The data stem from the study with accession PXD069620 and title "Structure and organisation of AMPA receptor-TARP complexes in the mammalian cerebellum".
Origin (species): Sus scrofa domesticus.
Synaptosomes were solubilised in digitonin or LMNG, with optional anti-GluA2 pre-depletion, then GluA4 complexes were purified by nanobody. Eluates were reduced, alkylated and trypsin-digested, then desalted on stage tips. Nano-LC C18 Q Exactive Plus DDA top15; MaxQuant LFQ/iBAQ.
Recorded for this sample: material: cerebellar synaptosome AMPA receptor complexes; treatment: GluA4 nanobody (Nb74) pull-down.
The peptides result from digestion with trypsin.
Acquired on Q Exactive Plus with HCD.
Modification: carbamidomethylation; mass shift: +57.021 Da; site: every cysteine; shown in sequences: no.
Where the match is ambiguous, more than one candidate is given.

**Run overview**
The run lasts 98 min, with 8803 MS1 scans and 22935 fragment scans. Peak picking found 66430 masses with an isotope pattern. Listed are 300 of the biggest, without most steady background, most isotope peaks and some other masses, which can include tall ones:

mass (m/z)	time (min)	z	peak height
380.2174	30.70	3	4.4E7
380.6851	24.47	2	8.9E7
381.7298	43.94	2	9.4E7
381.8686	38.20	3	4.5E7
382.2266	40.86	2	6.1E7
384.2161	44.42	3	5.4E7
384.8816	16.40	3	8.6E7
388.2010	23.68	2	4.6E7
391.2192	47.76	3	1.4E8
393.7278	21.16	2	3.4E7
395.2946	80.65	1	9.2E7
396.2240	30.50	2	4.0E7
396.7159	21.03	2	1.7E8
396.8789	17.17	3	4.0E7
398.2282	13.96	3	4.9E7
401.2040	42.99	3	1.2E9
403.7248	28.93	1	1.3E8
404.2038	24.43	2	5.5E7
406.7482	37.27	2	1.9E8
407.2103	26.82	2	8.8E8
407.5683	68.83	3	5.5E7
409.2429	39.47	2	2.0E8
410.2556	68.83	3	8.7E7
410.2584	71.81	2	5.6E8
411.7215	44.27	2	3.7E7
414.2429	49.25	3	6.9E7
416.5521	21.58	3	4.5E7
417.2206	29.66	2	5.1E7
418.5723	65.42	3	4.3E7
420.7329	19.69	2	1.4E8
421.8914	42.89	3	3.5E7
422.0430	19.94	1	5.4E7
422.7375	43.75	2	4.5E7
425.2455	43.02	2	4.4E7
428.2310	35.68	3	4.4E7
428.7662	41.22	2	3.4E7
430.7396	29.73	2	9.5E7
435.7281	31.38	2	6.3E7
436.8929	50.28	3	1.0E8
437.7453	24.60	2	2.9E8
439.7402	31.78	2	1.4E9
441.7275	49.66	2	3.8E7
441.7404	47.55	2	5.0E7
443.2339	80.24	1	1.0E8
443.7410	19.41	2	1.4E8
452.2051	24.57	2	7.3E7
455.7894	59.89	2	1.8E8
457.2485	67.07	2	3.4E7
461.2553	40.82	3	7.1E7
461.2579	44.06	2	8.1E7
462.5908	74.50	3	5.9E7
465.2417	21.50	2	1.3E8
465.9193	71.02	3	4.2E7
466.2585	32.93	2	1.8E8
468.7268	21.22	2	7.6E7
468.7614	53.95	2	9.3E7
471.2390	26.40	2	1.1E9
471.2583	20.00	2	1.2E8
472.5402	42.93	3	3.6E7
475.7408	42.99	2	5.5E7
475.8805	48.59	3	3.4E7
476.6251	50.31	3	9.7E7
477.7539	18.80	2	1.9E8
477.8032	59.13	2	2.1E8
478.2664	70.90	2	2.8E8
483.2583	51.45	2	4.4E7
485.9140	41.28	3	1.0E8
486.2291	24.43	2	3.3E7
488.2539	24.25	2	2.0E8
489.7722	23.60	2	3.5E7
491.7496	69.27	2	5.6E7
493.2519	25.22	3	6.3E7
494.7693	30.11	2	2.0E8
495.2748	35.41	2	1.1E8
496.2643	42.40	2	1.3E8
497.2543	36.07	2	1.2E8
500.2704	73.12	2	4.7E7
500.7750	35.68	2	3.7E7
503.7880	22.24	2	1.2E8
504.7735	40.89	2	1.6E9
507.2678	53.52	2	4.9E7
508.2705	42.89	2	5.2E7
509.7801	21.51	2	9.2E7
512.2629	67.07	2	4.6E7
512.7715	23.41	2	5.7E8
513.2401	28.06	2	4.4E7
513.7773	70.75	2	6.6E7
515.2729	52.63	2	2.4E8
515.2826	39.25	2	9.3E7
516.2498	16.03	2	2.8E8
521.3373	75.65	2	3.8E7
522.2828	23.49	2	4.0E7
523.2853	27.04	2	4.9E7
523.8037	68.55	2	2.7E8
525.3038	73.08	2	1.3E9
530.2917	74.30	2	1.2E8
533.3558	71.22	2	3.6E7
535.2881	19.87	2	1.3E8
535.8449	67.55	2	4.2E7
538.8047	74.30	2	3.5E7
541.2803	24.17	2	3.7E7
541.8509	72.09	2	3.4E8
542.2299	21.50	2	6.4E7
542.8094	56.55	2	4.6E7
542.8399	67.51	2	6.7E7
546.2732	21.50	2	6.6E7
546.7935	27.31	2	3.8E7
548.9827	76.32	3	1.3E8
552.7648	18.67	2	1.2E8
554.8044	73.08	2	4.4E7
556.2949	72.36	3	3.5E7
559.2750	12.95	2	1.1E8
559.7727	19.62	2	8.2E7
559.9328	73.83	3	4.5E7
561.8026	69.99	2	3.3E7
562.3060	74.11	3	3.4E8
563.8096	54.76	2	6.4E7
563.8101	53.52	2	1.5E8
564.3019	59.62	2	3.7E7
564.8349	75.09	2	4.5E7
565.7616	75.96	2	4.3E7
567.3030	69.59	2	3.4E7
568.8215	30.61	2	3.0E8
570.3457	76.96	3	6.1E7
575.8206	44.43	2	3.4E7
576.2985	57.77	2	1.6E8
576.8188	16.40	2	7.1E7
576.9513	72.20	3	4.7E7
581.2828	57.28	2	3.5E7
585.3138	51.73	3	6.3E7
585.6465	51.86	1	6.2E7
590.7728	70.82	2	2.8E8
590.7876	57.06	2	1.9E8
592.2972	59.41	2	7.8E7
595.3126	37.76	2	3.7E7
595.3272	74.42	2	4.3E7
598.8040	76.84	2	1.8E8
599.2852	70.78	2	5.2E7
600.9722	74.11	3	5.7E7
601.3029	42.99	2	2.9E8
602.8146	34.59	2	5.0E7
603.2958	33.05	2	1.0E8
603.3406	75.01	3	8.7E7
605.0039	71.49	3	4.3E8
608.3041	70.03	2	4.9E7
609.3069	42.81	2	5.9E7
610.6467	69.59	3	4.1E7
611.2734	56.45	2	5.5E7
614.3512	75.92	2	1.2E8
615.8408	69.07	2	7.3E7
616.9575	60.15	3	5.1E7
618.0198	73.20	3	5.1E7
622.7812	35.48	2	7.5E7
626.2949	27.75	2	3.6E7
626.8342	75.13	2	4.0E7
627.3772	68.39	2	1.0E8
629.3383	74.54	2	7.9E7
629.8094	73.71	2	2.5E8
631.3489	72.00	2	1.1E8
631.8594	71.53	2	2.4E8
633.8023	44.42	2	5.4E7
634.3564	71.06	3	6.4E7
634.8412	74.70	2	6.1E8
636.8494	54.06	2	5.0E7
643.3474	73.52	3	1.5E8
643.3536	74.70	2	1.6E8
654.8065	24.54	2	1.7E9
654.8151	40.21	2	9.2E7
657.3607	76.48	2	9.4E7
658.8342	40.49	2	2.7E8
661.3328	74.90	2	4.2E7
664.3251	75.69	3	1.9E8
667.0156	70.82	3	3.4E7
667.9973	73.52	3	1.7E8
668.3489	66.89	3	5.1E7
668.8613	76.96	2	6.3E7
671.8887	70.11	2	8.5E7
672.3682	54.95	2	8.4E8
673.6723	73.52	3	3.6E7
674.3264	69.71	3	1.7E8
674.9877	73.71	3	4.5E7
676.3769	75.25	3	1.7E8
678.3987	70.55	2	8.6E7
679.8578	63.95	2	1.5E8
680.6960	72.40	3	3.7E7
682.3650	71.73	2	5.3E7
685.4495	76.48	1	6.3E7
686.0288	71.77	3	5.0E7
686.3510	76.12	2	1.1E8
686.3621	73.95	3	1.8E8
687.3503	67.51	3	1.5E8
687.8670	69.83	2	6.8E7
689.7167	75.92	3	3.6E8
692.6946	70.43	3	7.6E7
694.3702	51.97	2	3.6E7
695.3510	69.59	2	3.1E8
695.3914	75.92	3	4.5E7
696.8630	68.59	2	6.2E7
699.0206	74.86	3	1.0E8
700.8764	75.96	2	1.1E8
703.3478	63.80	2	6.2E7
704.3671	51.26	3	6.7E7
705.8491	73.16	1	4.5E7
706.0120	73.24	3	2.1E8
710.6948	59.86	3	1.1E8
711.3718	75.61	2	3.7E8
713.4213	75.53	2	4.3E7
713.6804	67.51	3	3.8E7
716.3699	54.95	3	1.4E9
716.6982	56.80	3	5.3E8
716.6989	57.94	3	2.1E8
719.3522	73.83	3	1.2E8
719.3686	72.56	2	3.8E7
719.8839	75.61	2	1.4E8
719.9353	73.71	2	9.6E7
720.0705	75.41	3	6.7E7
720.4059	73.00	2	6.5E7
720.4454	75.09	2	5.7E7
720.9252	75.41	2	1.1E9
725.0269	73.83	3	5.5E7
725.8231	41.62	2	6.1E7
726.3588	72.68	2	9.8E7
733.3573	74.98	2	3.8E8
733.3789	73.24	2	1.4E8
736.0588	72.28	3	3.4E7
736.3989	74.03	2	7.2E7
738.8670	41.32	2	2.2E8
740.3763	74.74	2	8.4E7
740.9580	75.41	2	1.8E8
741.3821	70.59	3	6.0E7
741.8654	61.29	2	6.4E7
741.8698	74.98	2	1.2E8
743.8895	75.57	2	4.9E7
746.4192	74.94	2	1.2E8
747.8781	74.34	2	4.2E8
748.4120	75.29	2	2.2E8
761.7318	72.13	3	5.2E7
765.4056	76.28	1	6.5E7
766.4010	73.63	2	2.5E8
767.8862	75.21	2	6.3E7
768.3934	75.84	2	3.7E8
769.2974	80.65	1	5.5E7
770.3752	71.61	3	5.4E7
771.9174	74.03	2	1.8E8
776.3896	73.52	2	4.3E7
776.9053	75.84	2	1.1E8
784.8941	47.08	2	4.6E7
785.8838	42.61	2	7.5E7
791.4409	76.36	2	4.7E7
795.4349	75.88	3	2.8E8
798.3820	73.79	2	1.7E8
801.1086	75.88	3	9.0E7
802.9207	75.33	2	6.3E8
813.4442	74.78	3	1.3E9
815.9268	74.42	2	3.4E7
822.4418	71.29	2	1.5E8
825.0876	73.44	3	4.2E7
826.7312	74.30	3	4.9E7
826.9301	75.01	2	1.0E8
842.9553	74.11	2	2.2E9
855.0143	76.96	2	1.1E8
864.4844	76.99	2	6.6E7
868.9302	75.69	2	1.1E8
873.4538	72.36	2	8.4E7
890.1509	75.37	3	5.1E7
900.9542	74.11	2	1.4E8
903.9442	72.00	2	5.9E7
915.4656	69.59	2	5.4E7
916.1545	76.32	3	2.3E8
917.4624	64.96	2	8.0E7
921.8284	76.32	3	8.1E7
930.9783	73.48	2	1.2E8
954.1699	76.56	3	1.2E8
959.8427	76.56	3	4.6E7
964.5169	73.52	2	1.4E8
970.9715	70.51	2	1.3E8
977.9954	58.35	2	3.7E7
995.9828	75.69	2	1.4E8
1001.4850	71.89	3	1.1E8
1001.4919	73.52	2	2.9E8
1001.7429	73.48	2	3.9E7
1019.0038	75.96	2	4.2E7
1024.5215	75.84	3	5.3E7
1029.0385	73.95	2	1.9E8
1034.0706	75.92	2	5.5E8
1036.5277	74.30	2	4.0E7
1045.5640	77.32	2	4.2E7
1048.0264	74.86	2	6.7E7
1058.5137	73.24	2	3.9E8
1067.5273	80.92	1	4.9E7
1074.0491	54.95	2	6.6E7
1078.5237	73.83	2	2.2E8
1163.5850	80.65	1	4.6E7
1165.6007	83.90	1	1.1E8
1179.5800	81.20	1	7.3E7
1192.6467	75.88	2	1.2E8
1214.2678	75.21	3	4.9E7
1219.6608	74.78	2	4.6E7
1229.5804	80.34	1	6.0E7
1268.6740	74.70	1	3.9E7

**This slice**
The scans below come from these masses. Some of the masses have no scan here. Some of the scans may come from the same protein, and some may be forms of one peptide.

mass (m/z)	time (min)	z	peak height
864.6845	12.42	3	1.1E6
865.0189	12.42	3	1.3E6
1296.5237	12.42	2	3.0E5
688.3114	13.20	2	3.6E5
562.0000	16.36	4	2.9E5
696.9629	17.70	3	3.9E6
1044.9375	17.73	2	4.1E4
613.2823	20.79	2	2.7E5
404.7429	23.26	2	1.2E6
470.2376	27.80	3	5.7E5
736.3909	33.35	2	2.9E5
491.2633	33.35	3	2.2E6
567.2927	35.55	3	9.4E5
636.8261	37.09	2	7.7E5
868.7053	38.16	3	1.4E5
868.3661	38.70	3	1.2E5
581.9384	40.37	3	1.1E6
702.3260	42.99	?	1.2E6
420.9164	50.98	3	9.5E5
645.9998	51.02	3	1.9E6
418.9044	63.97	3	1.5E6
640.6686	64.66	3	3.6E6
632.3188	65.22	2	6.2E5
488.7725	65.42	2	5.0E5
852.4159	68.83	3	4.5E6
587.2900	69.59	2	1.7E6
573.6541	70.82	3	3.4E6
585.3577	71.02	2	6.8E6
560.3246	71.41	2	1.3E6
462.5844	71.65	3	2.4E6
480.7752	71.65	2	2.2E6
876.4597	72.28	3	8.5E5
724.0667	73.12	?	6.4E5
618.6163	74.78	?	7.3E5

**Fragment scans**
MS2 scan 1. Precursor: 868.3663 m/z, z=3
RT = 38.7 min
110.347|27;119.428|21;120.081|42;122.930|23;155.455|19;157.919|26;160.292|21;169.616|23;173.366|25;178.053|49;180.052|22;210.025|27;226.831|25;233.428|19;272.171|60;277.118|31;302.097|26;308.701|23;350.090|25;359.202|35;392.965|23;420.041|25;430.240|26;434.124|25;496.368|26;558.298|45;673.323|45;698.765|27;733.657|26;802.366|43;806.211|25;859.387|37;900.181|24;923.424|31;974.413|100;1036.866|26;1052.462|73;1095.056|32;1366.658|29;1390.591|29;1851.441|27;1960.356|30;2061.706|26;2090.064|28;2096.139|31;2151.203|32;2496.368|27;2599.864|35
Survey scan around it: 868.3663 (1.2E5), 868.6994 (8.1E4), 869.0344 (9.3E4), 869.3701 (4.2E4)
Sequences that fit:
1) KAYM(ox)QGEVEFEDGEN(deam)GEDGAASPR 0.90
From: Inositol 1,4,5-trisphosphate receptor (ITPR1, A0A8D0Q4R5)
Annotation: imm(F) at 120.08; y2 at 272.17; internal EDG at 302.10; y3 at 359.20; y4 at 430.24; y6 at 558.30; y7 at 673.32; y8 at 802.37; y9 at 859.39; b8 at 923.42; y10 at 974.41; b9 at 1052.46

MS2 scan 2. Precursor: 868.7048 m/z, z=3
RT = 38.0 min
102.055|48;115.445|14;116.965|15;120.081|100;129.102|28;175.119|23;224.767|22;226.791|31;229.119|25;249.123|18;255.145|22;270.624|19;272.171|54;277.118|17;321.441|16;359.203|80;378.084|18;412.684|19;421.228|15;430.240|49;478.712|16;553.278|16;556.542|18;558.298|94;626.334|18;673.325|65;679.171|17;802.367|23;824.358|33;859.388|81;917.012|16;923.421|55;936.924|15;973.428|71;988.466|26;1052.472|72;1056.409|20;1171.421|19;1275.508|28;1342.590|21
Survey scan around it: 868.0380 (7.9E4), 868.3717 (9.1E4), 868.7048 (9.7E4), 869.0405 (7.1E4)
Sequences that fit:
1) KAYM(ox)QGEVEFEDGENGEDGAASPR at M+2 0.95
From: Inositol 1,4,5-trisphosphate receptor (ITPR1, A0A8D0Q4R5)
Annotation: imm(E) at 102.06; imm(F) at 120.08; y1 at 175.12; internal EV at 229.12; internal EF-CO at 249.12; y2-NH3 at 255.15; y2 at 272.17; internal EF at 277.12; y3 at 359.20; b7++ at 412.68; y4 at 430.24; y6 at 558.30; y7 at 673.33; y8 at 802.37; b7 at 824.36; y9 at 859.39; b8 at 923.42; y10 at 973.43; b9-CH4SO at 988.47; b9 at 1052.47

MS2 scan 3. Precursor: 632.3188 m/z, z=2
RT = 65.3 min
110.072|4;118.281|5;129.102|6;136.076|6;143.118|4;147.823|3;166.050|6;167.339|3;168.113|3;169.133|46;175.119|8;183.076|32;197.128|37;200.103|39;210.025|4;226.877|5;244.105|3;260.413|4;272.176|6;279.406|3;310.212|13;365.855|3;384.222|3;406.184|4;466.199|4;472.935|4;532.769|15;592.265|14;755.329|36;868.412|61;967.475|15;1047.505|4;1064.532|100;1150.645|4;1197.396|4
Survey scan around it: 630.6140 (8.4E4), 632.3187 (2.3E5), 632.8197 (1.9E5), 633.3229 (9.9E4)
Sequences that fit:
1) AQPVLYWCAR 0.99
From: Inositol 1,4,5-trisphosphate receptor (ITPR1, A0A8D0Q4R5)
Annotation: imm(Y) at 136.08; internal PV-CO at 169.13; y1 at 175.12; b2-NH3 at 183.08; internal PV at 197.13; b2 at 200.10; internal PVL at 310.21; y3 at 406.18; y8++ at 532.77; y4 at 592.27; y5 at 755.33; y6 at 868.41; y7 at 967.48; y8-NH3 at 1047.51; y8 at 1064.53

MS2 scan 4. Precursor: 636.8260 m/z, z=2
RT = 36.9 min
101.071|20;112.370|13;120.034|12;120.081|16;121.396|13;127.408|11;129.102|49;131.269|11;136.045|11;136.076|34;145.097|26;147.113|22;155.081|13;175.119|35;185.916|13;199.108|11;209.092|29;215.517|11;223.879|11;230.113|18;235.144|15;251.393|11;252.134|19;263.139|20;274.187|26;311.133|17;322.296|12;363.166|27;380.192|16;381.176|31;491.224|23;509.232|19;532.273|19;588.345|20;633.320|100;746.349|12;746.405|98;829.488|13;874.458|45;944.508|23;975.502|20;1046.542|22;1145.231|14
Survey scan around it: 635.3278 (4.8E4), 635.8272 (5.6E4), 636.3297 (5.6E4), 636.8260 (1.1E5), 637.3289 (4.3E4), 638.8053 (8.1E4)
Sequences that fit:
1) EPATQITEEVR 0.99
From: Inositol 1,4,5-trisphosphate receptor (ITPR1, A0A8D0Q4R5)
Annotation: imm(Q) at 101.07; y1 at 175.12; a2 at 199.11; b2-H2O at 209.09; internal TQ at 230.11; y2 at 274.19; b4-H2O at 381.18; b5-H2O at 509.23; y4 at 532.27; y5 at 633.32; y6 at 746.41; y7 at 874.46; y8 at 975.50; y9 at 1046.54

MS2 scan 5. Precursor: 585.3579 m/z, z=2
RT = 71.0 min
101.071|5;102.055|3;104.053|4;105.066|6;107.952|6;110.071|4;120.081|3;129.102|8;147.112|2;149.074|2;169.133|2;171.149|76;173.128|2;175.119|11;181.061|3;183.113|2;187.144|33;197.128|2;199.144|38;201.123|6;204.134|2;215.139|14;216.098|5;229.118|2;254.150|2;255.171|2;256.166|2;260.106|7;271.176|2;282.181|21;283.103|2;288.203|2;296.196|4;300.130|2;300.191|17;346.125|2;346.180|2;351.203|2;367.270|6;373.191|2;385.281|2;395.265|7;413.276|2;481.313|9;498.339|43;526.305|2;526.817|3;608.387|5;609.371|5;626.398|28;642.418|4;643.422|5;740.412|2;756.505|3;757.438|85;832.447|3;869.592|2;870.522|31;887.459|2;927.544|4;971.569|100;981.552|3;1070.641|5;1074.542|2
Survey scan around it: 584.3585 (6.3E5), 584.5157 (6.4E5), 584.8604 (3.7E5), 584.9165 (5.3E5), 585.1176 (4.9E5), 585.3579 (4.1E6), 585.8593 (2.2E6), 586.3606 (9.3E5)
Sequences that fit:
1) VVTIMQPILR 0.99
From: Inositol 1,4,5-trisphosphate receptor (ITPR1, A0A8D0Q4R5)
Annotation: imm(Q) at 101.07; imm(M) at 104.05; a2 at 171.15; internal VT-CO at 173.13; y1 at 175.12; internal VT-H2O at 183.11; internal TI-CO at 187.14; internal TI-H2O at 197.13; b2 at 199.14; internal VT at 201.12; internal TI at 215.14; internal MQ at 260.11; y2-NH3 at 271.18; b3-H2O at 282.18; y2 at 288.20; b3 at 300.19; internal TIM at 346.18; internal IMQ at 373.19; a4 at 385.28; b4-H2O at 395.27; b4 at 413.28; y4-NH3 at 481.31; y4 at 498.34; b5-H2O at 526.31; y9-H2O++ at 526.82; y5-NH3 at 609.37; y5 at 626.40; y6-NH3 at 740.41; y6 at 757.44; y7 at 870.52; y8 at 971.57; y9 at 1070.64

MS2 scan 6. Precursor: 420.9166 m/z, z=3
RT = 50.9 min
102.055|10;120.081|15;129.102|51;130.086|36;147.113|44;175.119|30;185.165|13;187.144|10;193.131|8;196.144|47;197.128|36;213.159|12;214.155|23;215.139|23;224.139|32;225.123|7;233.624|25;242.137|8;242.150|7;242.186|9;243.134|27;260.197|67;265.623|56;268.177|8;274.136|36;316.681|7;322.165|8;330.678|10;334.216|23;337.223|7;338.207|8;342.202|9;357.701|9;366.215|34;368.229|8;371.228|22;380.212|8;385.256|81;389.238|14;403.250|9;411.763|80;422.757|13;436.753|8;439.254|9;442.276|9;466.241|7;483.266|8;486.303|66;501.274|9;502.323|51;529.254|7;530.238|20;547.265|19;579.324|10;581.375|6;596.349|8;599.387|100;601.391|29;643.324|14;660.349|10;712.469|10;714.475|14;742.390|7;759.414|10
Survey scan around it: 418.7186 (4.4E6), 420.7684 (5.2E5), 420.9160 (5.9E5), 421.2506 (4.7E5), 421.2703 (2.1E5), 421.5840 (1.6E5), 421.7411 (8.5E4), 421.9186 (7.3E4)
Sequences that fit:
1) KRM(ox)DLVLELK 0.99
From: Inositol 1,4,5-trisphosphate receptor (ITPR1, A0A8D0Q4R5)
Annotation: imm(E) at 102.06; y1-H2O at 129.10; y1-NH3 at 130.09; y1 at 147.11; y2-H2O at 242.19; y2 at 260.20; b4-NH3++ at 265.62; b2-NH3 at 268.18; b4++ at 274.14; b5-NH3++ at 322.17; b5++ at 330.68; internal VLE at 342.20; y3-H2O at 371.23; b6++ at 380.21; y3 at 389.24; b7++ at 436.75; b4-CH4SO at 483.27; b8++ at 501.27; y4 at 502.32; b4-H2O at 529.25; b4-NH3 at 530.24; b4 at 547.27; b5-CH4SO at 596.35; y5 at 601.39; b5-NH3 at 643.32; b5 at 660.35; y6 at 714.48; b6-NH3 at 742.39; b6 at 759.41
Apparently also in the isolation window: QLLTPLR, 2+, precursor 420.77. Ions: y1 at 175.12; b2 at 242.15; y3 at 385.26; y4 at 486.30; y5 at 599.39; y6 at 712.47

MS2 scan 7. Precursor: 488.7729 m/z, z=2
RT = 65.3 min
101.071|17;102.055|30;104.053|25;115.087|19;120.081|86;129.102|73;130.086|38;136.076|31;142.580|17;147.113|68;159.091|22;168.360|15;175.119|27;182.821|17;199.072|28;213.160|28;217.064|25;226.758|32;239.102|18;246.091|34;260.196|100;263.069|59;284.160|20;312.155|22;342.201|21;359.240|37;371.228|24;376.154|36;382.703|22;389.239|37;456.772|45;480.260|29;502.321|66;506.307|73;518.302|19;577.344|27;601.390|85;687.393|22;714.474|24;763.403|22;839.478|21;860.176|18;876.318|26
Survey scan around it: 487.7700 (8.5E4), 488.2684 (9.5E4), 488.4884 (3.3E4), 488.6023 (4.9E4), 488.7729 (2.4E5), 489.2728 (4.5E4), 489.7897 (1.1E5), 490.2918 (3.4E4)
Compared with scan 6, this peptide measures about 284.20 Da lighter. Recurring here: that scan's y1, y2, y3, y4, y5 and y6. Shifted by that mass: scan 6's b4 to 263.07 (b2 here), b5 to 376.15 (b3 here).
Sequences that fit:
1) M(ox)DLVLELK 0.99
From: Inositol 1,4,5-trisphosphate receptor (ITPR1, A0A8D0Q4R5)
Annotation: imm(E) at 102.06; imm(M) at 104.05; y1-H2O at 129.10; y1-NH3 at 130.09; y1 at 147.11; b2-CH4SO at 199.07; y2 at 260.20; b2 at 263.07; b3-CH4SO at 312.16; internal VLE at 342.20; y3-H2O at 371.23; b3 at 376.15; y3 at 389.24; parent-CH4SO++ at 456.77; parent-NH3++ at 480.26; y4 at 502.32; y5 at 601.39; y6 at 714.47

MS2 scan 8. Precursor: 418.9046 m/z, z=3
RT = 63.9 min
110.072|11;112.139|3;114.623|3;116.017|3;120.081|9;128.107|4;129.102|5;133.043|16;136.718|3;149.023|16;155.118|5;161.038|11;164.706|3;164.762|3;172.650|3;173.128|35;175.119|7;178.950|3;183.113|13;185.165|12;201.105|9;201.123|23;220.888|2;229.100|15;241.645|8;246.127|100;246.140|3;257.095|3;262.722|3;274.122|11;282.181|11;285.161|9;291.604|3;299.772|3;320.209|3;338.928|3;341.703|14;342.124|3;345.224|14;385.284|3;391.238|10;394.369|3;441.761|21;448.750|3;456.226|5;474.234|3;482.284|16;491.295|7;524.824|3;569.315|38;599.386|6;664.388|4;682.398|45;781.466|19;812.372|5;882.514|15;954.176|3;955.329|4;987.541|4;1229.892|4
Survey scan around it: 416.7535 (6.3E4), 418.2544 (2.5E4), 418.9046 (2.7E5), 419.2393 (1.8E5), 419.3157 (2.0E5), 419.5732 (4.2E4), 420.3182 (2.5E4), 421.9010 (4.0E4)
Sequences that fit:
1) CIVTVLSHGLR 0.99
From: Inositol 1,4,5-trisphosphate receptor (ITPR1, A0A8D0Q4R5)
Annotation: imm(H) at 110.07; a1 at 133.04; internal VT-CO at 173.13; y1 at 175.12; internal VT-H2O at 183.11; internal VT at 201.12; y4++ at 241.65; a2 at 246.13; b2 at 274.12; y5++ at 285.16; y6++ at 341.70; y3 at 345.22; y7++ at 391.24; y8++ at 441.76; b4-H2O at 456.23; b4 at 474.23; y4 at 482.28; y9++ at 491.30; y5 at 569.32; y6-H2O at 664.39; y6 at 682.40; y7 at 781.47; y8 at 882.51

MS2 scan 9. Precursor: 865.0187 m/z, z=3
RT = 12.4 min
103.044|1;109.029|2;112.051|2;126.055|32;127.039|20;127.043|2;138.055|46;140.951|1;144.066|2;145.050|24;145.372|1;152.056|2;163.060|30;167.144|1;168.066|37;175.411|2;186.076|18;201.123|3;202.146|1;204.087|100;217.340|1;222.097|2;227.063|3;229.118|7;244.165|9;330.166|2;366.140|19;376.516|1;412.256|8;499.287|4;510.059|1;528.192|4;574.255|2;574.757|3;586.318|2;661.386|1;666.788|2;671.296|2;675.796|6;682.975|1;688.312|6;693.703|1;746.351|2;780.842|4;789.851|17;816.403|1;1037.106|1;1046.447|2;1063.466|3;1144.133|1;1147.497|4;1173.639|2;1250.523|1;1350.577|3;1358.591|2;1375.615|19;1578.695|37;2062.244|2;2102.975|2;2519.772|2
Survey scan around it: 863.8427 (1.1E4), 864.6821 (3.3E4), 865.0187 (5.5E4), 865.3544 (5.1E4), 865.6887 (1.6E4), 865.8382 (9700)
Sequences that fit:
1) VETGEN(HexNAc2Hex5)CSSPAPK at M+1 0.90
From: Inositol 1,4,5-trisphosphate receptor (ITPR1, A0A8D0Q4R5)
Annotation: HexNAc fragment oxonium at 138.06; HexNAc fragment oxonium at 144.07; HexNAc-2H2O oxonium at 168.07; HexNAc-H2O oxonium at 186.08; a2 at 201.12; HexNAc oxonium at 204.09; b2 at 229.12; y2 at 244.17; b3 at 330.17; HexHexNAc oxonium at 366.14; y4 at 412.26; y5 at 499.29; Hex2HexNAc oxonium at 528.19; y11++ at 574.26; y11++ iso1 at 574.76; y6 at 586.32; Y0++ at 688.31; y7 at 746.35; Y1++ at 789.85; y10 at 1046.45; y11 at 1147.50; Y0 at 1375.62; Y1 at 1578.70

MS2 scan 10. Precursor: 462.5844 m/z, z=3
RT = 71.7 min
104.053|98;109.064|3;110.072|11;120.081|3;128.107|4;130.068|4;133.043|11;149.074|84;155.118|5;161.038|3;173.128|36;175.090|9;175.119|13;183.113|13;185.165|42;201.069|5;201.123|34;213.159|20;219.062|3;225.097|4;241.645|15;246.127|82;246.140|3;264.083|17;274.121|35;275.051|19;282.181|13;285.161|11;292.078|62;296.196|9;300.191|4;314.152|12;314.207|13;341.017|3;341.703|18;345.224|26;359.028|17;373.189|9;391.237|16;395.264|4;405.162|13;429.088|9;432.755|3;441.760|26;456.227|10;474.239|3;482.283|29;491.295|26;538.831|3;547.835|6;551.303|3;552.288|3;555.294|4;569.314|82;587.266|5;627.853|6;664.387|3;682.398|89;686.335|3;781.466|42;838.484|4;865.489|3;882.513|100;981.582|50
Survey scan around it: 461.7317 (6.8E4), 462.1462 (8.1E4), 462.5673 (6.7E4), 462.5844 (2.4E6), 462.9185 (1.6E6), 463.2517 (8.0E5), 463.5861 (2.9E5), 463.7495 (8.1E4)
Relative to scan 8, the neutral mass is about 131.04 Da heavier. The peaks in common include scan 8's y5++, y6, y6++, y7, y7++, y8, y8++ and y9++. Shifted by that mass: scan 8's b2 to 405.16 (b3 here).
Sequences that fit:
1) MCIVTVLSHGLR 0.99
From: Inositol 1,4,5-trisphosphate receptor (ITPR1, A0A8D0Q4R5)
Annotation: imm(M) at 104.05; imm(H) at 110.07; imm(C(cam)) at 133.04; internal VT-CO at 173.13; y1 at 175.12; internal VT-H2O at 183.11; internal IV-CO at 185.17; internal VT at 201.12; internal IV at 213.16; internal SH at 225.10; y4++ at 241.65; internal CI-CO at 246.13; a2 at 264.08; internal CI at 274.12; internal VTV-H2O at 282.18; y5++ at 285.16; b2 at 292.08; internal IVT-H2O at 296.20; internal VTV at 300.19; internal IVT at 314.21; y6++ at 341.70; y3 at 345.22; internal CIV at 373.19; y7++ at 391.24; b3 at 405.16; y8-H2O++ at 432.76; y8++ at 441.76; internal CIVT at 474.24; y4 at 482.28; y9++ at 491.30; y10-H2O++ at 538.83; y10++ at 547.84; y5-H2O at 551.30; y5-NH3 at 552.29; y5 at 569.31; b5-H2O at 587.27; y11++ at 627.85; y6-H2O at 664.39; y6 at 682.40; b6-H2O at 686.34; y7 at 781.47; y8-NH3 at 865.49; y8 at 882.51; y9 at 981.58

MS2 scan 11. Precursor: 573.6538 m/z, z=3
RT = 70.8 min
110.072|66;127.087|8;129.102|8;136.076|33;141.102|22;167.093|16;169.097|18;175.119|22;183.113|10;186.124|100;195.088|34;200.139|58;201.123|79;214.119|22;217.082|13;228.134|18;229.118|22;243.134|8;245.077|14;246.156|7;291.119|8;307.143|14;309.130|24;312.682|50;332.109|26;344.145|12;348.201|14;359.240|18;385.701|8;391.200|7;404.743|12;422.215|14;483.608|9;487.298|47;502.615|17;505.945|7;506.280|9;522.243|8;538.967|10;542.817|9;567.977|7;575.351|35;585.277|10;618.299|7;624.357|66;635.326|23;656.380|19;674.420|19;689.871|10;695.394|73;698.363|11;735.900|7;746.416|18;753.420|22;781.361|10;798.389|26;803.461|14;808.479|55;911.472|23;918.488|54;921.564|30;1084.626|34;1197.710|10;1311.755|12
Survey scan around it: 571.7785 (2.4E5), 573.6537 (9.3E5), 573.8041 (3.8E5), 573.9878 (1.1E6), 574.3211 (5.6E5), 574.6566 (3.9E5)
Sequences that fit:
1) NVGHNIYILAHQLAR 0.99
From: Inositol 1,4,5-trisphosphate receptor (ITPR1, A0A8D0Q4R5)
Annotation: imm(H) at 110.07; imm(Y) at 136.08; internal GH-CO at 167.09; y1 at 175.12; a2 at 186.12; internal GH at 195.09; internal NI-CO at 200.14; b2 at 214.12; internal NI at 228.13; y2 at 246.16; internal GHN at 309.13; y5++ at 312.68; y6++ at 348.20; y3 at 359.24; internal NIY at 391.20; y7++ at 404.74; internal GHNI at 422.22; y12+++ at 483.61; y4 at 487.30; y13+++ at 502.62; b5 at 522.24; y9++ at 542.82; parent-NH3+++ at 567.98; b6-NH3 at 618.30; y5 at 624.36; b6 at 635.33; y11++ at 656.38; y6 at 695.39; y13++ at 753.42; b7-NH3 at 781.36; b7 at 798.39; y7 at 808.48; b8 at 911.47; y8 at 921.56; y9 at 1084.63; y10 at 1197.71; y11 at 1311.76

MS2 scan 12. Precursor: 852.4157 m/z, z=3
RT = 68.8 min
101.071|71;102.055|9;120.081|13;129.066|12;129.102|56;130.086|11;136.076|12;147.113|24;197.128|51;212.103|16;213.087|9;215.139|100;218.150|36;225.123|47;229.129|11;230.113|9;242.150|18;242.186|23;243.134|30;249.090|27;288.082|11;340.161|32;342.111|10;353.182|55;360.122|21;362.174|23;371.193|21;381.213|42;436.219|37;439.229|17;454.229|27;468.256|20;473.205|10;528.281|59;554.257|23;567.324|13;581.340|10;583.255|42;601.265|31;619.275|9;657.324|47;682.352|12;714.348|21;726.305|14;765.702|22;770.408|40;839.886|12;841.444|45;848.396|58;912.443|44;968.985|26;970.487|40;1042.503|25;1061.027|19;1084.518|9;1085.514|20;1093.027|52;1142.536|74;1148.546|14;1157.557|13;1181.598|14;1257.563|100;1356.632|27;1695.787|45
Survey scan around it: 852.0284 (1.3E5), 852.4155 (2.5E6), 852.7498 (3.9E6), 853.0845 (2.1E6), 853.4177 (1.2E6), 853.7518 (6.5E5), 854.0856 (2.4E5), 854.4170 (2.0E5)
Sequences that fit:
1) ELQTM(ox)LKPGGQVDGDEALEFYAK 0.99
From: Inositol 1,4,5-trisphosphate receptor (ITPR1, A0A8D0Q4R5)
Annotation: imm(Q) at 101.07; a1 at 102.06; imm(F) at 120.08; y1-H2O at 129.10; y1-NH3 at 130.09; imm(Y) at 136.08; y1 at 147.11; internal PGG at 212.10; a2 at 215.14; y2 at 218.15; b2-H2O at 225.12; internal QT at 230.11; internal LQ at 242.15; internal LK at 242.19; b2 at 243.13; internal TM(ox) at 249.09; internal DGD at 288.08; internal PGGQ at 340.16; b3-H2O at 353.18; internal TM(ox)L at 362.17; b3 at 371.19; y3 at 381.21; internal PGGQV at 439.23; b4-H2O at 454.23; y4 at 528.28; internal PGGQVD at 554.26; b5-H2O at 601.27; b5 at 619.28; y5 at 657.32; b6-H2O at 714.35; y6 at 770.41; y16-NH3++ at 839.89; y7 at 841.44; y16++ at 848.40; y17++ at 912.44; y18++ at 968.99; y8 at 970.49; y19++ at 1042.50; y20-CH4SO++ at 1061.03; y20-NH3++ at 1084.52; y9 at 1085.51; y20++ at 1093.03; y10 at 1142.54; y21-NH3++ at 1148.55; b11-H2O at 1181.60; y11 at 1257.56; y12 at 1356.63; y16 at 1695.79

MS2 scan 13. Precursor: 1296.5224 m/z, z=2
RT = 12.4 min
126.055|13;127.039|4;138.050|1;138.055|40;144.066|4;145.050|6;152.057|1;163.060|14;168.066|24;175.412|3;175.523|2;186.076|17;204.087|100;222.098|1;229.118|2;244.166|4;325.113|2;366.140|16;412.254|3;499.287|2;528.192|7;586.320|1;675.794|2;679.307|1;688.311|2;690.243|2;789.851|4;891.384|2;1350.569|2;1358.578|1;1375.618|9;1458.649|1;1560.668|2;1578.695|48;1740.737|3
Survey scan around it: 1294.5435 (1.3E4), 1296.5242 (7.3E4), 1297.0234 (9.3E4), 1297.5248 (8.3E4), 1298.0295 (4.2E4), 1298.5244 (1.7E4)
Sequences that fit:
1) VETGEN(HexNAc2Hex5)CSSPAPK 0.90
From: Inositol 1,4,5-trisphosphate receptor (ITPR1, A0A8D0Q4R5)
Annotation: HexNAc fragment oxonium at 138.06; HexNAc fragment oxonium at 144.07; HexNAc-2H2O oxonium at 168.07; HexNAc-H2O oxonium at 186.08; HexNAc oxonium at 204.09; b2 at 229.12; y2 at 244.17; HexHexNAc oxonium at 366.14; y4 at 412.25; y5 at 499.29; Hex2HexNAc oxonium at 528.19; y6 at 586.32; Y0++ at 688.31; Y1++ at 789.85; Y2++ at 891.38; Y0 at 1375.62; Y1 at 1578.70

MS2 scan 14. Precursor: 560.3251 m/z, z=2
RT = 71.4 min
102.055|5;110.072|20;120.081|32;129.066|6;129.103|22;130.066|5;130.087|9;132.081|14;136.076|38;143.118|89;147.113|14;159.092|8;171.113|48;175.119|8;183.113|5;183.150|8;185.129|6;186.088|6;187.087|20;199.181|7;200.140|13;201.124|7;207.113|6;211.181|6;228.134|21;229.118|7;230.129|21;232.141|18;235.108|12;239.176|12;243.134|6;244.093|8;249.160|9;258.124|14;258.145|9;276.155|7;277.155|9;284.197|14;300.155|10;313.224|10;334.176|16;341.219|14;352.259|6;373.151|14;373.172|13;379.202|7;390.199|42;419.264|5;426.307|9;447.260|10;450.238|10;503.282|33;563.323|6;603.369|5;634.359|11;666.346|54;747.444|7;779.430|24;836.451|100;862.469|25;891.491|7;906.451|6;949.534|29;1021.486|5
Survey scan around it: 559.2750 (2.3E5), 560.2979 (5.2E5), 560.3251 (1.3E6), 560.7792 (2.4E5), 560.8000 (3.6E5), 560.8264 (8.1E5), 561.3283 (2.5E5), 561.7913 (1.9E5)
Sequences that fit:
1) GLLGLYINEK 0.99
From: Inositol 1,4,5-trisphosphate receptor (ITPR1, A0A8D0Q4R5)
Annotation: imm(E) at 102.06; y1-H2O at 129.10; y1-NH3 at 130.09; imm(Y) at 136.08; a2 at 143.12; y1 at 147.11; b2 at 171.11; internal IN-CO at 200.14; internal IN at 228.13; internal NE at 244.09; internal LY-CO at 249.16; y2-H2O at 258.15; y2 at 276.16; internal LY at 277.16; b3 at 284.20; a4 at 313.22; internal GLY at 334.18; b4 at 341.22; y3-NH3 at 373.17; y3 at 390.20; internal LGLY at 447.26; y4 at 503.28; y5 at 666.35; y6 at 779.43; y7 at 836.45; y8 at 949.53

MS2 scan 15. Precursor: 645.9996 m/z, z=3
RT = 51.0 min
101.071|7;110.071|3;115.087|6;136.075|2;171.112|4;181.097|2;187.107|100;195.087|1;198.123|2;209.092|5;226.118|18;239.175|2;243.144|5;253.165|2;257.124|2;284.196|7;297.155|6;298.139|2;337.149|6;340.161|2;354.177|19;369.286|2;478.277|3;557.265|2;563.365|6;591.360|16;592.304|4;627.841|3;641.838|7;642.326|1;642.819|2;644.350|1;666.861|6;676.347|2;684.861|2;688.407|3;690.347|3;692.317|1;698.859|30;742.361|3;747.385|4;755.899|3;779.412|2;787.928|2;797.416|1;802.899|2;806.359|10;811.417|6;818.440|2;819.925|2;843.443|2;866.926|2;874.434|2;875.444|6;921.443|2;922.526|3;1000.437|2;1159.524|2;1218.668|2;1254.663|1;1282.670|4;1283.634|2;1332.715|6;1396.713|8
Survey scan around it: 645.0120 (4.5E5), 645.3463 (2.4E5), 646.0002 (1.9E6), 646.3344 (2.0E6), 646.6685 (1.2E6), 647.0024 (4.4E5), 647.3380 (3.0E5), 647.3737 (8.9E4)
Sequences that fit:
1) IGLLGHPPHM(ox)NVNPQQPA 0.99
From: Inositol 1,4,5-trisphosphate receptor (ITPR1, A0A8D0Q4R5)
Annotation: imm(Q) at 101.07; imm(H) at 110.07; b2 at 171.11; y2 at 187.11; internal GH at 195.09; internal PQ-CO at 198.12; internal PQ at 226.12; internal QQ at 257.12; b3 at 284.20; y3-H2O at 297.16; y3-NH3 at 298.14; internal NPQ at 340.16; internal PQQ at 354.18; a6 at 563.37; b6 at 591.36; b11++ at 592.30; b12++ at 641.84; b7 at 688.41; b13-NH3++ at 690.35; internal PPHM(ox)NV at 692.32; b13++ at 698.86; b14++ at 747.39; b15-NH3++ at 802.90; b15++ at 811.42; b16-NH3++ at 866.93; b16++ at 875.44; b9 at 922.53; b12-CH4SO at 1218.67; b12 at 1282.67; b13-CH4SO at 1332.72; b13 at 1396.71

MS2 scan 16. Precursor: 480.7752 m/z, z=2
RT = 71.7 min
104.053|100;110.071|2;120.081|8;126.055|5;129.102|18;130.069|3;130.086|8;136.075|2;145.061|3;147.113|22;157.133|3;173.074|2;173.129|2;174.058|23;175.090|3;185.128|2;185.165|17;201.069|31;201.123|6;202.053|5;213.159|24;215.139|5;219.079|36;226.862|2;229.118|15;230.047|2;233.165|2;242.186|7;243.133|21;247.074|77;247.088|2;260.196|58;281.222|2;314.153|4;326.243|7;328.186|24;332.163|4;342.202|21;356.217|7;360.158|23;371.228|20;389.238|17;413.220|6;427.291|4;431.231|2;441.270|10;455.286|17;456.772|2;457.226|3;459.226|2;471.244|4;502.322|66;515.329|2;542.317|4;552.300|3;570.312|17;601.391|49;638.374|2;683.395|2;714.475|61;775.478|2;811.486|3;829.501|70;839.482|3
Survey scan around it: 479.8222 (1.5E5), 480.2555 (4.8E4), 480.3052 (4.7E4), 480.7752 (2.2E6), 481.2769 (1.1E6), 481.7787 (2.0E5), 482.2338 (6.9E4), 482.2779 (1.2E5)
Relative to scan 7, the neutral mass is about 16.00 Da lighter. Recurring here: scan 7's y1, y2, y3, y4, y5 and y6. Moved by the same mass: scan 7's b2 to 247.07, b3 to 360.16.
Sequences that fit:
1) MDLVLELK 0.99
From: Inositol 1,4,5-trisphosphate receptor (ITPR1, A0A8D0Q4R5)
Annotation: imm(M) at 104.05; y1-H2O at 129.10; y1-NH3 at 130.09; y1 at 147.11; internal LV-CO at 185.17; internal DL-CO at 201.12; internal LV at 213.16; internal LE-CO at 215.14; a2 at 219.08; internal DL at 229.12; y2-H2O at 242.19; internal LE at 243.13; b2 at 247.07; y2 at 260.20; internal LVL at 326.24; internal DLV at 328.19; a3 at 332.16; internal VLE at 342.20; internal LEL at 356.22; b3 at 360.16; y3-H2O at 371.23; y3 at 389.24; a4 at 431.23; internal DLVL at 441.27; internal LVLE at 455.29; b4 at 459.23; y4 at 502.32; y5 at 601.39; y6 at 714.48; y7-H2O at 811.49; y7 at 829.50

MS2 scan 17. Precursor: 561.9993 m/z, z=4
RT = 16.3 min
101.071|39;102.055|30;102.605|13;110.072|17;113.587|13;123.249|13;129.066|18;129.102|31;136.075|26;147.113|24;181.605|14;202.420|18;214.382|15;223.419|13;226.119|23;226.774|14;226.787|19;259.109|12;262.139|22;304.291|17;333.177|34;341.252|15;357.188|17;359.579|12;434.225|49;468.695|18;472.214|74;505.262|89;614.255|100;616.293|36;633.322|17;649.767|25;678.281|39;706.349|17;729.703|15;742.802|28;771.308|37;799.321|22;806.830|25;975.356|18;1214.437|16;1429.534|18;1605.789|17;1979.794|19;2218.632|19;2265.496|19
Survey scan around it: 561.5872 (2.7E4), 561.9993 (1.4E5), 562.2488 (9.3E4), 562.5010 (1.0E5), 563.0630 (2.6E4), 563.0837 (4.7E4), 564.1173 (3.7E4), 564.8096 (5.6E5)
Sequences that fit:
1) READPDDHYQAGEGAQATADK 0.99
From: Inositol 1,4,5-trisphosphate receptor (ITPR1, A0A8D0Q4R5)
Annotation: imm(Q) at 101.07; imm(E) at 102.06; imm(H) at 110.07; internal AG at 129.07; y1-H2O at 129.10; imm(Y) at 136.08; y1 at 147.11; y2 at 262.14; y3 at 333.18; b3 at 357.19; y4 at 434.23; b8++ at 468.70; b4 at 472.21; y5 at 505.26; b10++ at 614.26; y6-NH3 at 616.29; y6 at 633.32; b11++ at 649.77; b12++ at 678.28; b13++ at 742.80; b14++ at 771.31; b7 at 799.32; b15++ at 806.83

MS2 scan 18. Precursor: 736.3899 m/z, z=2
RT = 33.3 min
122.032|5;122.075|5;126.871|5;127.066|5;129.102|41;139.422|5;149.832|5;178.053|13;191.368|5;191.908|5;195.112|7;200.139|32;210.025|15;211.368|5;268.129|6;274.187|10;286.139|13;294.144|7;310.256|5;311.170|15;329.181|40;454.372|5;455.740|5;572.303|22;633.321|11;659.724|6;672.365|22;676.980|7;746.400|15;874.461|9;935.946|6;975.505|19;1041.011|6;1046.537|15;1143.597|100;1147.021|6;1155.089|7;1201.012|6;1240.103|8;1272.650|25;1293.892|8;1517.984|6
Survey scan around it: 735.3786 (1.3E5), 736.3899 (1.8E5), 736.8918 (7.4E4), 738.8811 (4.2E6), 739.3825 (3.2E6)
Relative to scan 4, this peptide measures about 199.13 Da heavier. The peaks in common include scan 4's y2, y5, y6, y7, y8 and y9.
Sequences that fit:
1) AKEPATQITEEVR 0.99
From: Inositol 1,4,5-trisphosphate receptor (ITPR1, A0A8D0Q4R5)
Annotation: b2 at 200.14; y2 at 274.19; b3-H2O at 311.17; b3 at 329.18; y10++ at 572.30; y5 at 633.32; y6 at 746.40; y7 at 874.46; y8 at 975.51; y9 at 1046.54; y10 at 1143.60; y11 at 1272.65

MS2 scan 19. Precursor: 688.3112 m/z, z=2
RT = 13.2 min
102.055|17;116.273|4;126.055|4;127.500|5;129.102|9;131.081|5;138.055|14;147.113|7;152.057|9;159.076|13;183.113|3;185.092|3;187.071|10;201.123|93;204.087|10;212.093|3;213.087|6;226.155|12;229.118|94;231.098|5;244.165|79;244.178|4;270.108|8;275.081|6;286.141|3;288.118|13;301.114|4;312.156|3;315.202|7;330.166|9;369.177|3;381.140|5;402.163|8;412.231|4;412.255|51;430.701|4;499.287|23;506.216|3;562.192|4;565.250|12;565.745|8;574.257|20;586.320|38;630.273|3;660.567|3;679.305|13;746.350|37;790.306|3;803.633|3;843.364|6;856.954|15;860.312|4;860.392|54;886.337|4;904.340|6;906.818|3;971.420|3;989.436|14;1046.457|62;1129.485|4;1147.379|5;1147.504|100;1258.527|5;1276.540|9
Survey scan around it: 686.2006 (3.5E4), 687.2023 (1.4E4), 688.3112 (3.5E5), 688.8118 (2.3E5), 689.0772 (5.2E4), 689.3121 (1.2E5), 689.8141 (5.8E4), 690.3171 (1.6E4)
Sequences that fit:
1) VETGENCSSPAPK 0.99
From: Inositol 1,4,5-trisphosphate receptor (ITPR1, A0A8D0Q4R5)
Annotation: imm(E) at 102.06; y1-H2O at 129.10; internal TG-CO at 131.08; y1 at 147.11; internal TG at 159.08; internal SP at 185.09; internal GE at 187.07; a2 at 201.12; internal ET-H2O at 213.09; y2-H2O at 226.16; b2 at 229.12; internal ET at 231.10; y2 at 244.17; internal ETG-H2O at 270.11; internal NC at 275.08; internal ETG at 288.12; internal GEN at 301.11; b3-H2O at 312.16; y3 at 315.20; b3 at 330.17; b4-H2O at 369.18; internal TGEN at 402.16; y4 at 412.26; y8++ at 430.70; y5 at 499.29; y11-H2O++ at 565.25; y11-NH3++ at 565.75; y11++ at 574.26; y6 at 586.32; b6 at 630.27; parent-H2O++ at 679.31; y7 at 746.35; b7 at 790.31; y8-NH3 at 843.36; b8-NH3 at 860.31; y8 at 860.39; y9-H2O at 971.42; y9 at 989.44; y10 at 1046.46; y11-H2O at 1129.49; y11 at 1147.50; y12-H2O at 1258.53; y12 at 1276.54

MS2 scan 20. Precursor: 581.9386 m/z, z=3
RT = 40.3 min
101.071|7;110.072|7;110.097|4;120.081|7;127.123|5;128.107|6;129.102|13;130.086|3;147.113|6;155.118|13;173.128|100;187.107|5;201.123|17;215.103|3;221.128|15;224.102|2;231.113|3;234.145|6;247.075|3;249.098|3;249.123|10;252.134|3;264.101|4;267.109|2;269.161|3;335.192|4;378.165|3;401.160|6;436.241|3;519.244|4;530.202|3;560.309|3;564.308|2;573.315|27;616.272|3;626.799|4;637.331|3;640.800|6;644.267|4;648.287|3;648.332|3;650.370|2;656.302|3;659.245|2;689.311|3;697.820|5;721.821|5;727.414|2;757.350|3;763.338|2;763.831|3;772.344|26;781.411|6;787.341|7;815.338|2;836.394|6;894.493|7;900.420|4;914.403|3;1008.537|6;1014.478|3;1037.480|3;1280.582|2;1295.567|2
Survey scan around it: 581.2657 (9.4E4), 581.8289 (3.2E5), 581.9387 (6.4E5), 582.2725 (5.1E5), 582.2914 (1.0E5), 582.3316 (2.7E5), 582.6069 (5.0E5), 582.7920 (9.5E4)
Sequences that fit:
1) TVTFEEHIKEEHNM 0.99
From: Inositol 1,4,5-trisphosphate receptor (ITPR1, A0A8D0Q4R5)
Annotation: imm(H) at 110.07; imm(F) at 120.08; a2 at 173.13; b2 at 201.12; internal TF-CO at 221.13; internal TF-H2O at 231.11; y2-NH3 at 247.08; internal EH-H2O at 249.10; internal TF at 249.12; y2 at 264.10; internal EH at 267.11; internal TFE at 378.17; y3 at 401.16; y8++ at 519.24; y4 at 530.20; y10++ at 648.29; y5 at 659.25; b6-H2O at 689.31; y11++ at 721.82; y12-H2O++ at 763.34; y12-NH3++ at 763.83; y12++ at 772.34; y6 at 787.34; y7 at 900.42; y8 at 1037.48; y10 at 1295.57

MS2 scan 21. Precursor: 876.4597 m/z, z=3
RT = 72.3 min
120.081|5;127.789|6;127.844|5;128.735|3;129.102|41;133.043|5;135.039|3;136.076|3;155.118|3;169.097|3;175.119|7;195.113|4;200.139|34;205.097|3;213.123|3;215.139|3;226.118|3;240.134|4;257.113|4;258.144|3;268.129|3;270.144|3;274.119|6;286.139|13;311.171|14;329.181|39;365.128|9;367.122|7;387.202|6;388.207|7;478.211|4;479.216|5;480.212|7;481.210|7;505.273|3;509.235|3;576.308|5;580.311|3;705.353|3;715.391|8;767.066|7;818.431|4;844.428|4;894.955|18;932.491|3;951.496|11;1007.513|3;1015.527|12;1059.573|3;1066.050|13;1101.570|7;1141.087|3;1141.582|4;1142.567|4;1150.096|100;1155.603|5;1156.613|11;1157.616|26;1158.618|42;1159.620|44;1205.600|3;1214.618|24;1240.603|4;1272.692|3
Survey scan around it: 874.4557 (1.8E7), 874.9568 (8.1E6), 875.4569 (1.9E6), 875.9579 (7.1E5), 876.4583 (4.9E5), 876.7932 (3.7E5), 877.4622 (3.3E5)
Compared with scan 18, the neutral mass is about 1155.59 Da heavier. Recurring here: scan 18's b2 and b3. Shifted by that mass, divided by the ion's charge: scan 18's y10++ to 1150.10 (y21++ here).
Sequences that fit:
1) AKEPATQITEEVRDQLLEASAATR 0.99
From: Inositol 1,4,5-trisphosphate receptor (ITPR1, A0A8D0Q4R5)
Annotation: internal PA at 169.10; y1 at 175.12; b2 at 200.14; internal IT at 215.14; b5-H2O++ at 240.13; internal KE at 258.14; internal PAT at 270.14; b3-H2O at 311.17; b3 at 329.18; y5 at 505.27; y6 at 576.31; b6-H2O at 580.31; y7 at 705.35; y13++ at 715.39; y21+++ at 767.07; y8 at 818.43; y15++ at 844.43; y16++ at 894.96; y17++ at 951.50; y18++ at 1015.53; y10 at 1059.57; y19++ at 1066.05; y20++ at 1101.57; b21++ at 1141.09; y21-NH3++ at 1141.58; y21++ at 1150.10; y22++ at 1214.62

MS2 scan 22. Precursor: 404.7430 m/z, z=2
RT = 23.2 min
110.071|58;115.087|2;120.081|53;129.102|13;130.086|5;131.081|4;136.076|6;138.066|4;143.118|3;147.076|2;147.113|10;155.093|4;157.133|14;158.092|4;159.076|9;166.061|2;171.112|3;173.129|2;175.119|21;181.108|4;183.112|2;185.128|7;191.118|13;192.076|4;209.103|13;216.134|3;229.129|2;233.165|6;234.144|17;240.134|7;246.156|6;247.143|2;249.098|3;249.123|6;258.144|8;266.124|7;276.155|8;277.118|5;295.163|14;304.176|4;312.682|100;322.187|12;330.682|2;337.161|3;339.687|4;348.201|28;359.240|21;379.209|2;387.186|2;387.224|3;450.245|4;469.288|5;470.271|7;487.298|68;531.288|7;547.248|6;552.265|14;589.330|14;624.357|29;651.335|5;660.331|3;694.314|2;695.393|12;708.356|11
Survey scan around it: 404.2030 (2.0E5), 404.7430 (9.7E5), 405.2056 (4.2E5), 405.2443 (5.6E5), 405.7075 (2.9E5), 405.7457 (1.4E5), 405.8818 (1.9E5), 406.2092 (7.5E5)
Against scan 11, the neutral mass is about 910.47 Da lighter. The peaks in common include that scan's y1, y2, y3, y4, y5, y5++, y6 and y6++.
Sequences that fit:
1) LAHQLAR 0.99
From: Inositol 1,4,5-trisphosphate receptor (ITPR1, A0A8D0Q4R5)
Annotation: imm(H) at 110.07; a2 at 157.13; y1-NH3 at 158.09; y1 at 175.12; internal AH-CO at 181.11; b2 at 185.13; internal AH at 209.10; y2-NH3 at 229.13; y2 at 246.16; internal HQ at 266.12; b3-H2O at 304.18; y5++ at 312.68; b3 at 322.19; internal AHQ at 337.16; y6-NH3++ at 339.69; y6++ at 348.20; y3 at 359.24; internal HQL at 379.21; b4 at 450.25; y4-H2O at 469.29; y4-NH3 at 470.27; y4 at 487.30; y5 at 624.36; y6 at 695.39

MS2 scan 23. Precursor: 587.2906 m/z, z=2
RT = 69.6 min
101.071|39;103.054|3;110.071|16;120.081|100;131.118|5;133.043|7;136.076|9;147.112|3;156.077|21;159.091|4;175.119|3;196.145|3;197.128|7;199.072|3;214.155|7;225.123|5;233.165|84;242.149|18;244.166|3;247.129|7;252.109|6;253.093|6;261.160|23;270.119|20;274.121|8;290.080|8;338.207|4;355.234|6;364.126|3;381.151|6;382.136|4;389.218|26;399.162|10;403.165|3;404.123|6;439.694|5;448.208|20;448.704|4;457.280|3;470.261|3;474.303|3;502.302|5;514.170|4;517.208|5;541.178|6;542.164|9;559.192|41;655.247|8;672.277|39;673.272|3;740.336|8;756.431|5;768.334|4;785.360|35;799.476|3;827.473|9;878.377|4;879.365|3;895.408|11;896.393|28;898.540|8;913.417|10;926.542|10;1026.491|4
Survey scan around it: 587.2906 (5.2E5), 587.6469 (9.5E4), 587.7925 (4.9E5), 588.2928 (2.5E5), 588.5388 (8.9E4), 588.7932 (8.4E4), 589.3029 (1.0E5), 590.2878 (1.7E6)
Sequences that fit:
1) FLQLLCENH 0.99
From: Inositol 1,4,5-trisphosphate receptor (ITPR1, A0A8D0Q4R5)
Annotation: imm(Q) at 101.07; imm(H) at 110.07; imm(F) at 120.08; imm(C(cam)) at 133.04; y1 at 156.08; internal LQ-CO at 214.16; a2 at 233.17; internal LQ at 242.15; y2-H2O at 252.11; y2-NH3 at 253.09; b2 at 261.16; y2 at 270.12; internal LC at 274.12; internal CE at 290.08; internal LQL at 355.23; y3-H2O at 381.15; y3-NH3 at 382.14; b3 at 389.22; y3 at 399.16; internal LCE at 403.17; internal CEN at 404.12; y7-H2O++ at 448.21; y7-NH3++ at 448.70; b4 at 502.30; internal LCEN at 517.21; y4-H2O at 541.18; y4-NH3 at 542.16; y4 at 559.19; y5-NH3 at 655.25; y5 at 672.28; y6-NH3 at 768.33; y6 at 785.36; y7-H2O at 895.41; y7-NH3 at 896.39; y7 at 913.42

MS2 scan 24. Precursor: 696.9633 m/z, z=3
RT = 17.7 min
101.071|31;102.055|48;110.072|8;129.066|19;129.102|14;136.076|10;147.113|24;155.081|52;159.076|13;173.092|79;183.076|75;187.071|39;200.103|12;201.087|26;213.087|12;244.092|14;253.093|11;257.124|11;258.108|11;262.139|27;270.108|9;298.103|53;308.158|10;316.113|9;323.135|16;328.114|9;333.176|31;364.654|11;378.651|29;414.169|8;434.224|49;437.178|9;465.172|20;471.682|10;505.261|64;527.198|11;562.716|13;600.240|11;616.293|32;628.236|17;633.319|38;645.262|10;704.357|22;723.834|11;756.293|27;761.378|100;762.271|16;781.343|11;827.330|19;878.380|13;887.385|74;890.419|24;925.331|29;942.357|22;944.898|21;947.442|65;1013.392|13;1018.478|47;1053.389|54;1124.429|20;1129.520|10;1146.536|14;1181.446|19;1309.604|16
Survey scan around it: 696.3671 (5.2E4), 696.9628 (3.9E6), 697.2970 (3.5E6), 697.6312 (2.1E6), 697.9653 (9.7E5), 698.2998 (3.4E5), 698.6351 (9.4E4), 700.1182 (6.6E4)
Relative to scan 17, the neutral mass is about 156.10 Da lighter. The peaks in common include that scan's y1, y2, y3, y4, y5 and y6. Shifted by that mass: scan 17's b3 to 201.09 (b2 here), b4 to 316.11 (b3 here).
Sequences that fit:
1) EADPDDHYQAGEGAQATADK 0.99
From: Inositol 1,4,5-trisphosphate receptor (ITPR1, A0A8D0Q4R5)
Annotation: imm(Q) at 101.07; a1 at 102.06; imm(H) at 110.07; internal AG at 129.07; y1-H2O at 129.10; imm(Y) at 136.08; y1 at 147.11; internal AD-CO at 159.08; a2 at 173.09; b2-H2O at 183.08; internal AD at 187.07; internal QA at 200.10; b2 at 201.09; internal DP at 213.09; internal GEG at 244.09; internal DH at 253.09; internal QAG at 257.12; internal AGE at 258.11; y2 at 262.14; b3-H2O at 298.10; y6-H2O++ at 308.16; b3 at 316.11; internal DPD at 328.11; y3 at 333.18; y4 at 434.22; internal PDDH at 465.17; y5 at 505.26; b9-H2O++ at 527.20; b10-H2O++ at 562.72; y6-NH3 at 616.29; internal PDDHY at 628.24; y6 at 633.32; y7 at 704.36; y14++ at 723.83; internal PDDHYQ at 756.29; y8 at 761.38; b7-H2O at 762.27; y15++ at 781.34; y17-H2O++ at 878.38; y17++ at 887.39; y9 at 890.42; b8-H2O at 925.33; y18++ at 944.90; y10 at 947.44; y11 at 1018.48; b9-H2O at 1053.39; b10-H2O at 1124.43; y12-NH3 at 1129.52; y12 at 1146.54; b11-H2O at 1181.45; y13 at 1309.60

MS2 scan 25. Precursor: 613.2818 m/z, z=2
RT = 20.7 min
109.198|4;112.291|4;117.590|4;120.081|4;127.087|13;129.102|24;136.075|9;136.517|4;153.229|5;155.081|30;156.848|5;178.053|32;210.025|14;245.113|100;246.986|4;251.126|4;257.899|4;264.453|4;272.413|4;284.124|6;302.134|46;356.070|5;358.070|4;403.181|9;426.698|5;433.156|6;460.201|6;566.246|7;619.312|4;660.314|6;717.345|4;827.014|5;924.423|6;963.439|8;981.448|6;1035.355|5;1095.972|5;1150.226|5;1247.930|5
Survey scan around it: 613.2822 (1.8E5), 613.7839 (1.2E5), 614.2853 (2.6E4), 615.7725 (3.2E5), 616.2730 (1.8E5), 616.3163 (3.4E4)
Sequences that fit:
1) VKDSTEYTGPE 0.70
From: Inositol 1,4,5-trisphosphate receptor (ITPR1, A0A8D0Q4R5), if the peptide is right
Annotation: internal GP-CO at 127.09; imm(Y) at 136.08; internal GP at 155.08; y2 at 245.11; y3-H2O at 284.12; y3 at 302.13; y4 at 403.18; internal DSTE at 433.16; y5 at 566.25; b6 at 660.31; b8 at 924.42; b9-H2O at 963.44; b9 at 981.45

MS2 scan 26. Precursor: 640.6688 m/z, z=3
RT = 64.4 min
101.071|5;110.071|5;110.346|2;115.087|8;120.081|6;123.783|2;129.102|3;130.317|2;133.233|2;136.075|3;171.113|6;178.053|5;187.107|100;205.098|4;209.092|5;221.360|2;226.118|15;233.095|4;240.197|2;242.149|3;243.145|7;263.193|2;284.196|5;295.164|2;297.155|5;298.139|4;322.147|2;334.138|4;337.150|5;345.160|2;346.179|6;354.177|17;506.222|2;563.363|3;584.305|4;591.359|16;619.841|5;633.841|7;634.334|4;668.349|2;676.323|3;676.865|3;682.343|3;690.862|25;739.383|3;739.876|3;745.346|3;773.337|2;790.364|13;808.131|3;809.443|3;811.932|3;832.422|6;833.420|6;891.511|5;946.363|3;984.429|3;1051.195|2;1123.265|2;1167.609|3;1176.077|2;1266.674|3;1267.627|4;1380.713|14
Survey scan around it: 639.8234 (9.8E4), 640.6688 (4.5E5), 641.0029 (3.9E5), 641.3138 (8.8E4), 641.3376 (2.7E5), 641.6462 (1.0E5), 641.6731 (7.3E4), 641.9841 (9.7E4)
Against scan 15, the neutral mass is about 15.99 Da lighter. The peaks in common include scan 15's b2, b3, b6 and y2. Moved by the same mass, divided by the ion's charge: scan 15's b11++ to 584.31, b12 to 1266.67, b12++ to 633.84, b13 to 1380.71, b13++ to 690.86.
Sequences that fit:
1) IGLLGHPPHMNVNPQQPA 0.90
From: Inositol 1,4,5-trisphosphate receptor (ITPR1, A0A8D0Q4R5)
Annotation: imm(Q) at 101.07; imm(H) at 110.07; b2 at 171.11; y2 at 187.11; internal PQ at 226.12; b3 at 284.20; y3-H2O at 297.16; y3-NH3 at 298.14; internal MNV at 345.16; internal PQQ at 354.18; a6 at 563.36; b11++ at 584.31; b6 at 591.36; b12++ at 633.84; internal PPHMNV at 676.32; b13-NH3++ at 682.34; b13++ at 690.86; b14++ at 739.38; b11 at 1167.61; b12 at 1266.67; b13 at 1380.71

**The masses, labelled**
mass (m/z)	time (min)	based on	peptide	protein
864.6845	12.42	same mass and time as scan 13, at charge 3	VETGEN(HexNAc2Hex5)CSSPAPK	ITPR1
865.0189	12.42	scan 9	VETGEN(HexNAc2Hex5)CSSPAPK at M+1	ITPR1
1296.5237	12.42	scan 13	VETGEN(HexNAc2Hex5)CSSPAPK	ITPR1
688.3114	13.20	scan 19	VETGENCSSPAPK	ITPR1
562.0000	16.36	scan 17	READPDDHYQAGEGAQATADK	ITPR1
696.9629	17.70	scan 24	EADPDDHYQAGEGAQATADK	ITPR1
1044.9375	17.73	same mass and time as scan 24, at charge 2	EADPDDHYQAGEGAQATADK	ITPR1
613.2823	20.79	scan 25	VKDSTEYTGPE (uncertain)	ITPR1, if the peptide is right
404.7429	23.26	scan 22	LAHQLAR	ITPR1
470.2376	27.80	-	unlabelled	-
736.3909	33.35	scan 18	AKEPATQITEEVR	ITPR1
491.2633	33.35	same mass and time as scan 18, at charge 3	AKEPATQITEEVR	ITPR1
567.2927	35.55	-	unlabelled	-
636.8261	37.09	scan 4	EPATQITEEVR	ITPR1
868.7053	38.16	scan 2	KAYM(ox)QGEVEFEDGENGEDGAASPR at M+2	ITPR1
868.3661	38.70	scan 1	KAYM(ox)QGEVEFEDGEN(deam)GEDGAASPR	ITPR1
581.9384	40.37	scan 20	TVTFEEHIKEEHNM	ITPR1
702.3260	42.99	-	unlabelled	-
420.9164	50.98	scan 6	KRM(ox)DLVLELK	ITPR1
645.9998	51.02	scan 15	IGLLGHPPHM(ox)NVNPQQPA	ITPR1
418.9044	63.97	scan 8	CIVTVLSHGLR	ITPR1
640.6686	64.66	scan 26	IGLLGHPPHMNVNPQQPA	ITPR1
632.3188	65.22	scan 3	AQPVLYWCAR	ITPR1
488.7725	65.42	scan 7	M(ox)DLVLELK	ITPR1
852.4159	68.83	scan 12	ELQTM(ox)LKPGGQVDGDEALEFYAK	ITPR1
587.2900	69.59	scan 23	FLQLLCENH	ITPR1
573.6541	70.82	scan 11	NVGHNIYILAHQLAR	ITPR1
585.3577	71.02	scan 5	VVTIMQPILR	ITPR1
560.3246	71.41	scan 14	GLLGLYINEK	ITPR1
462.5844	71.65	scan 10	MCIVTVLSHGLR	ITPR1
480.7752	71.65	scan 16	MDLVLELK	ITPR1
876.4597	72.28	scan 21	AKEPATQITEEVRDQLLEASAATR	ITPR1
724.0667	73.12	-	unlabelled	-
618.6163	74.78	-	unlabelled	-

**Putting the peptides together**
- Scans 1, 2, 3, 4, 5, 6, 7, 8, 9, 10, 11, 12, 13, 14, 15, 16, 17, 18, 19, 20, 21, 22, 23, 24 and 26: 20 peptides of Inositol 1,4,5-trisphosphate receptor (ITPR1, A0A8D0Q4R5). These scans cover residues 1906-1929, 1937-1957, 1967-1985, 2024-2033, 2085-2094, 2132-2170, 2174-2196, 2267-2276, 2504-2516, 2538-2549, 2630-2643 and 2738-2755 of its 2755 residues. Scan 25 may belong here too.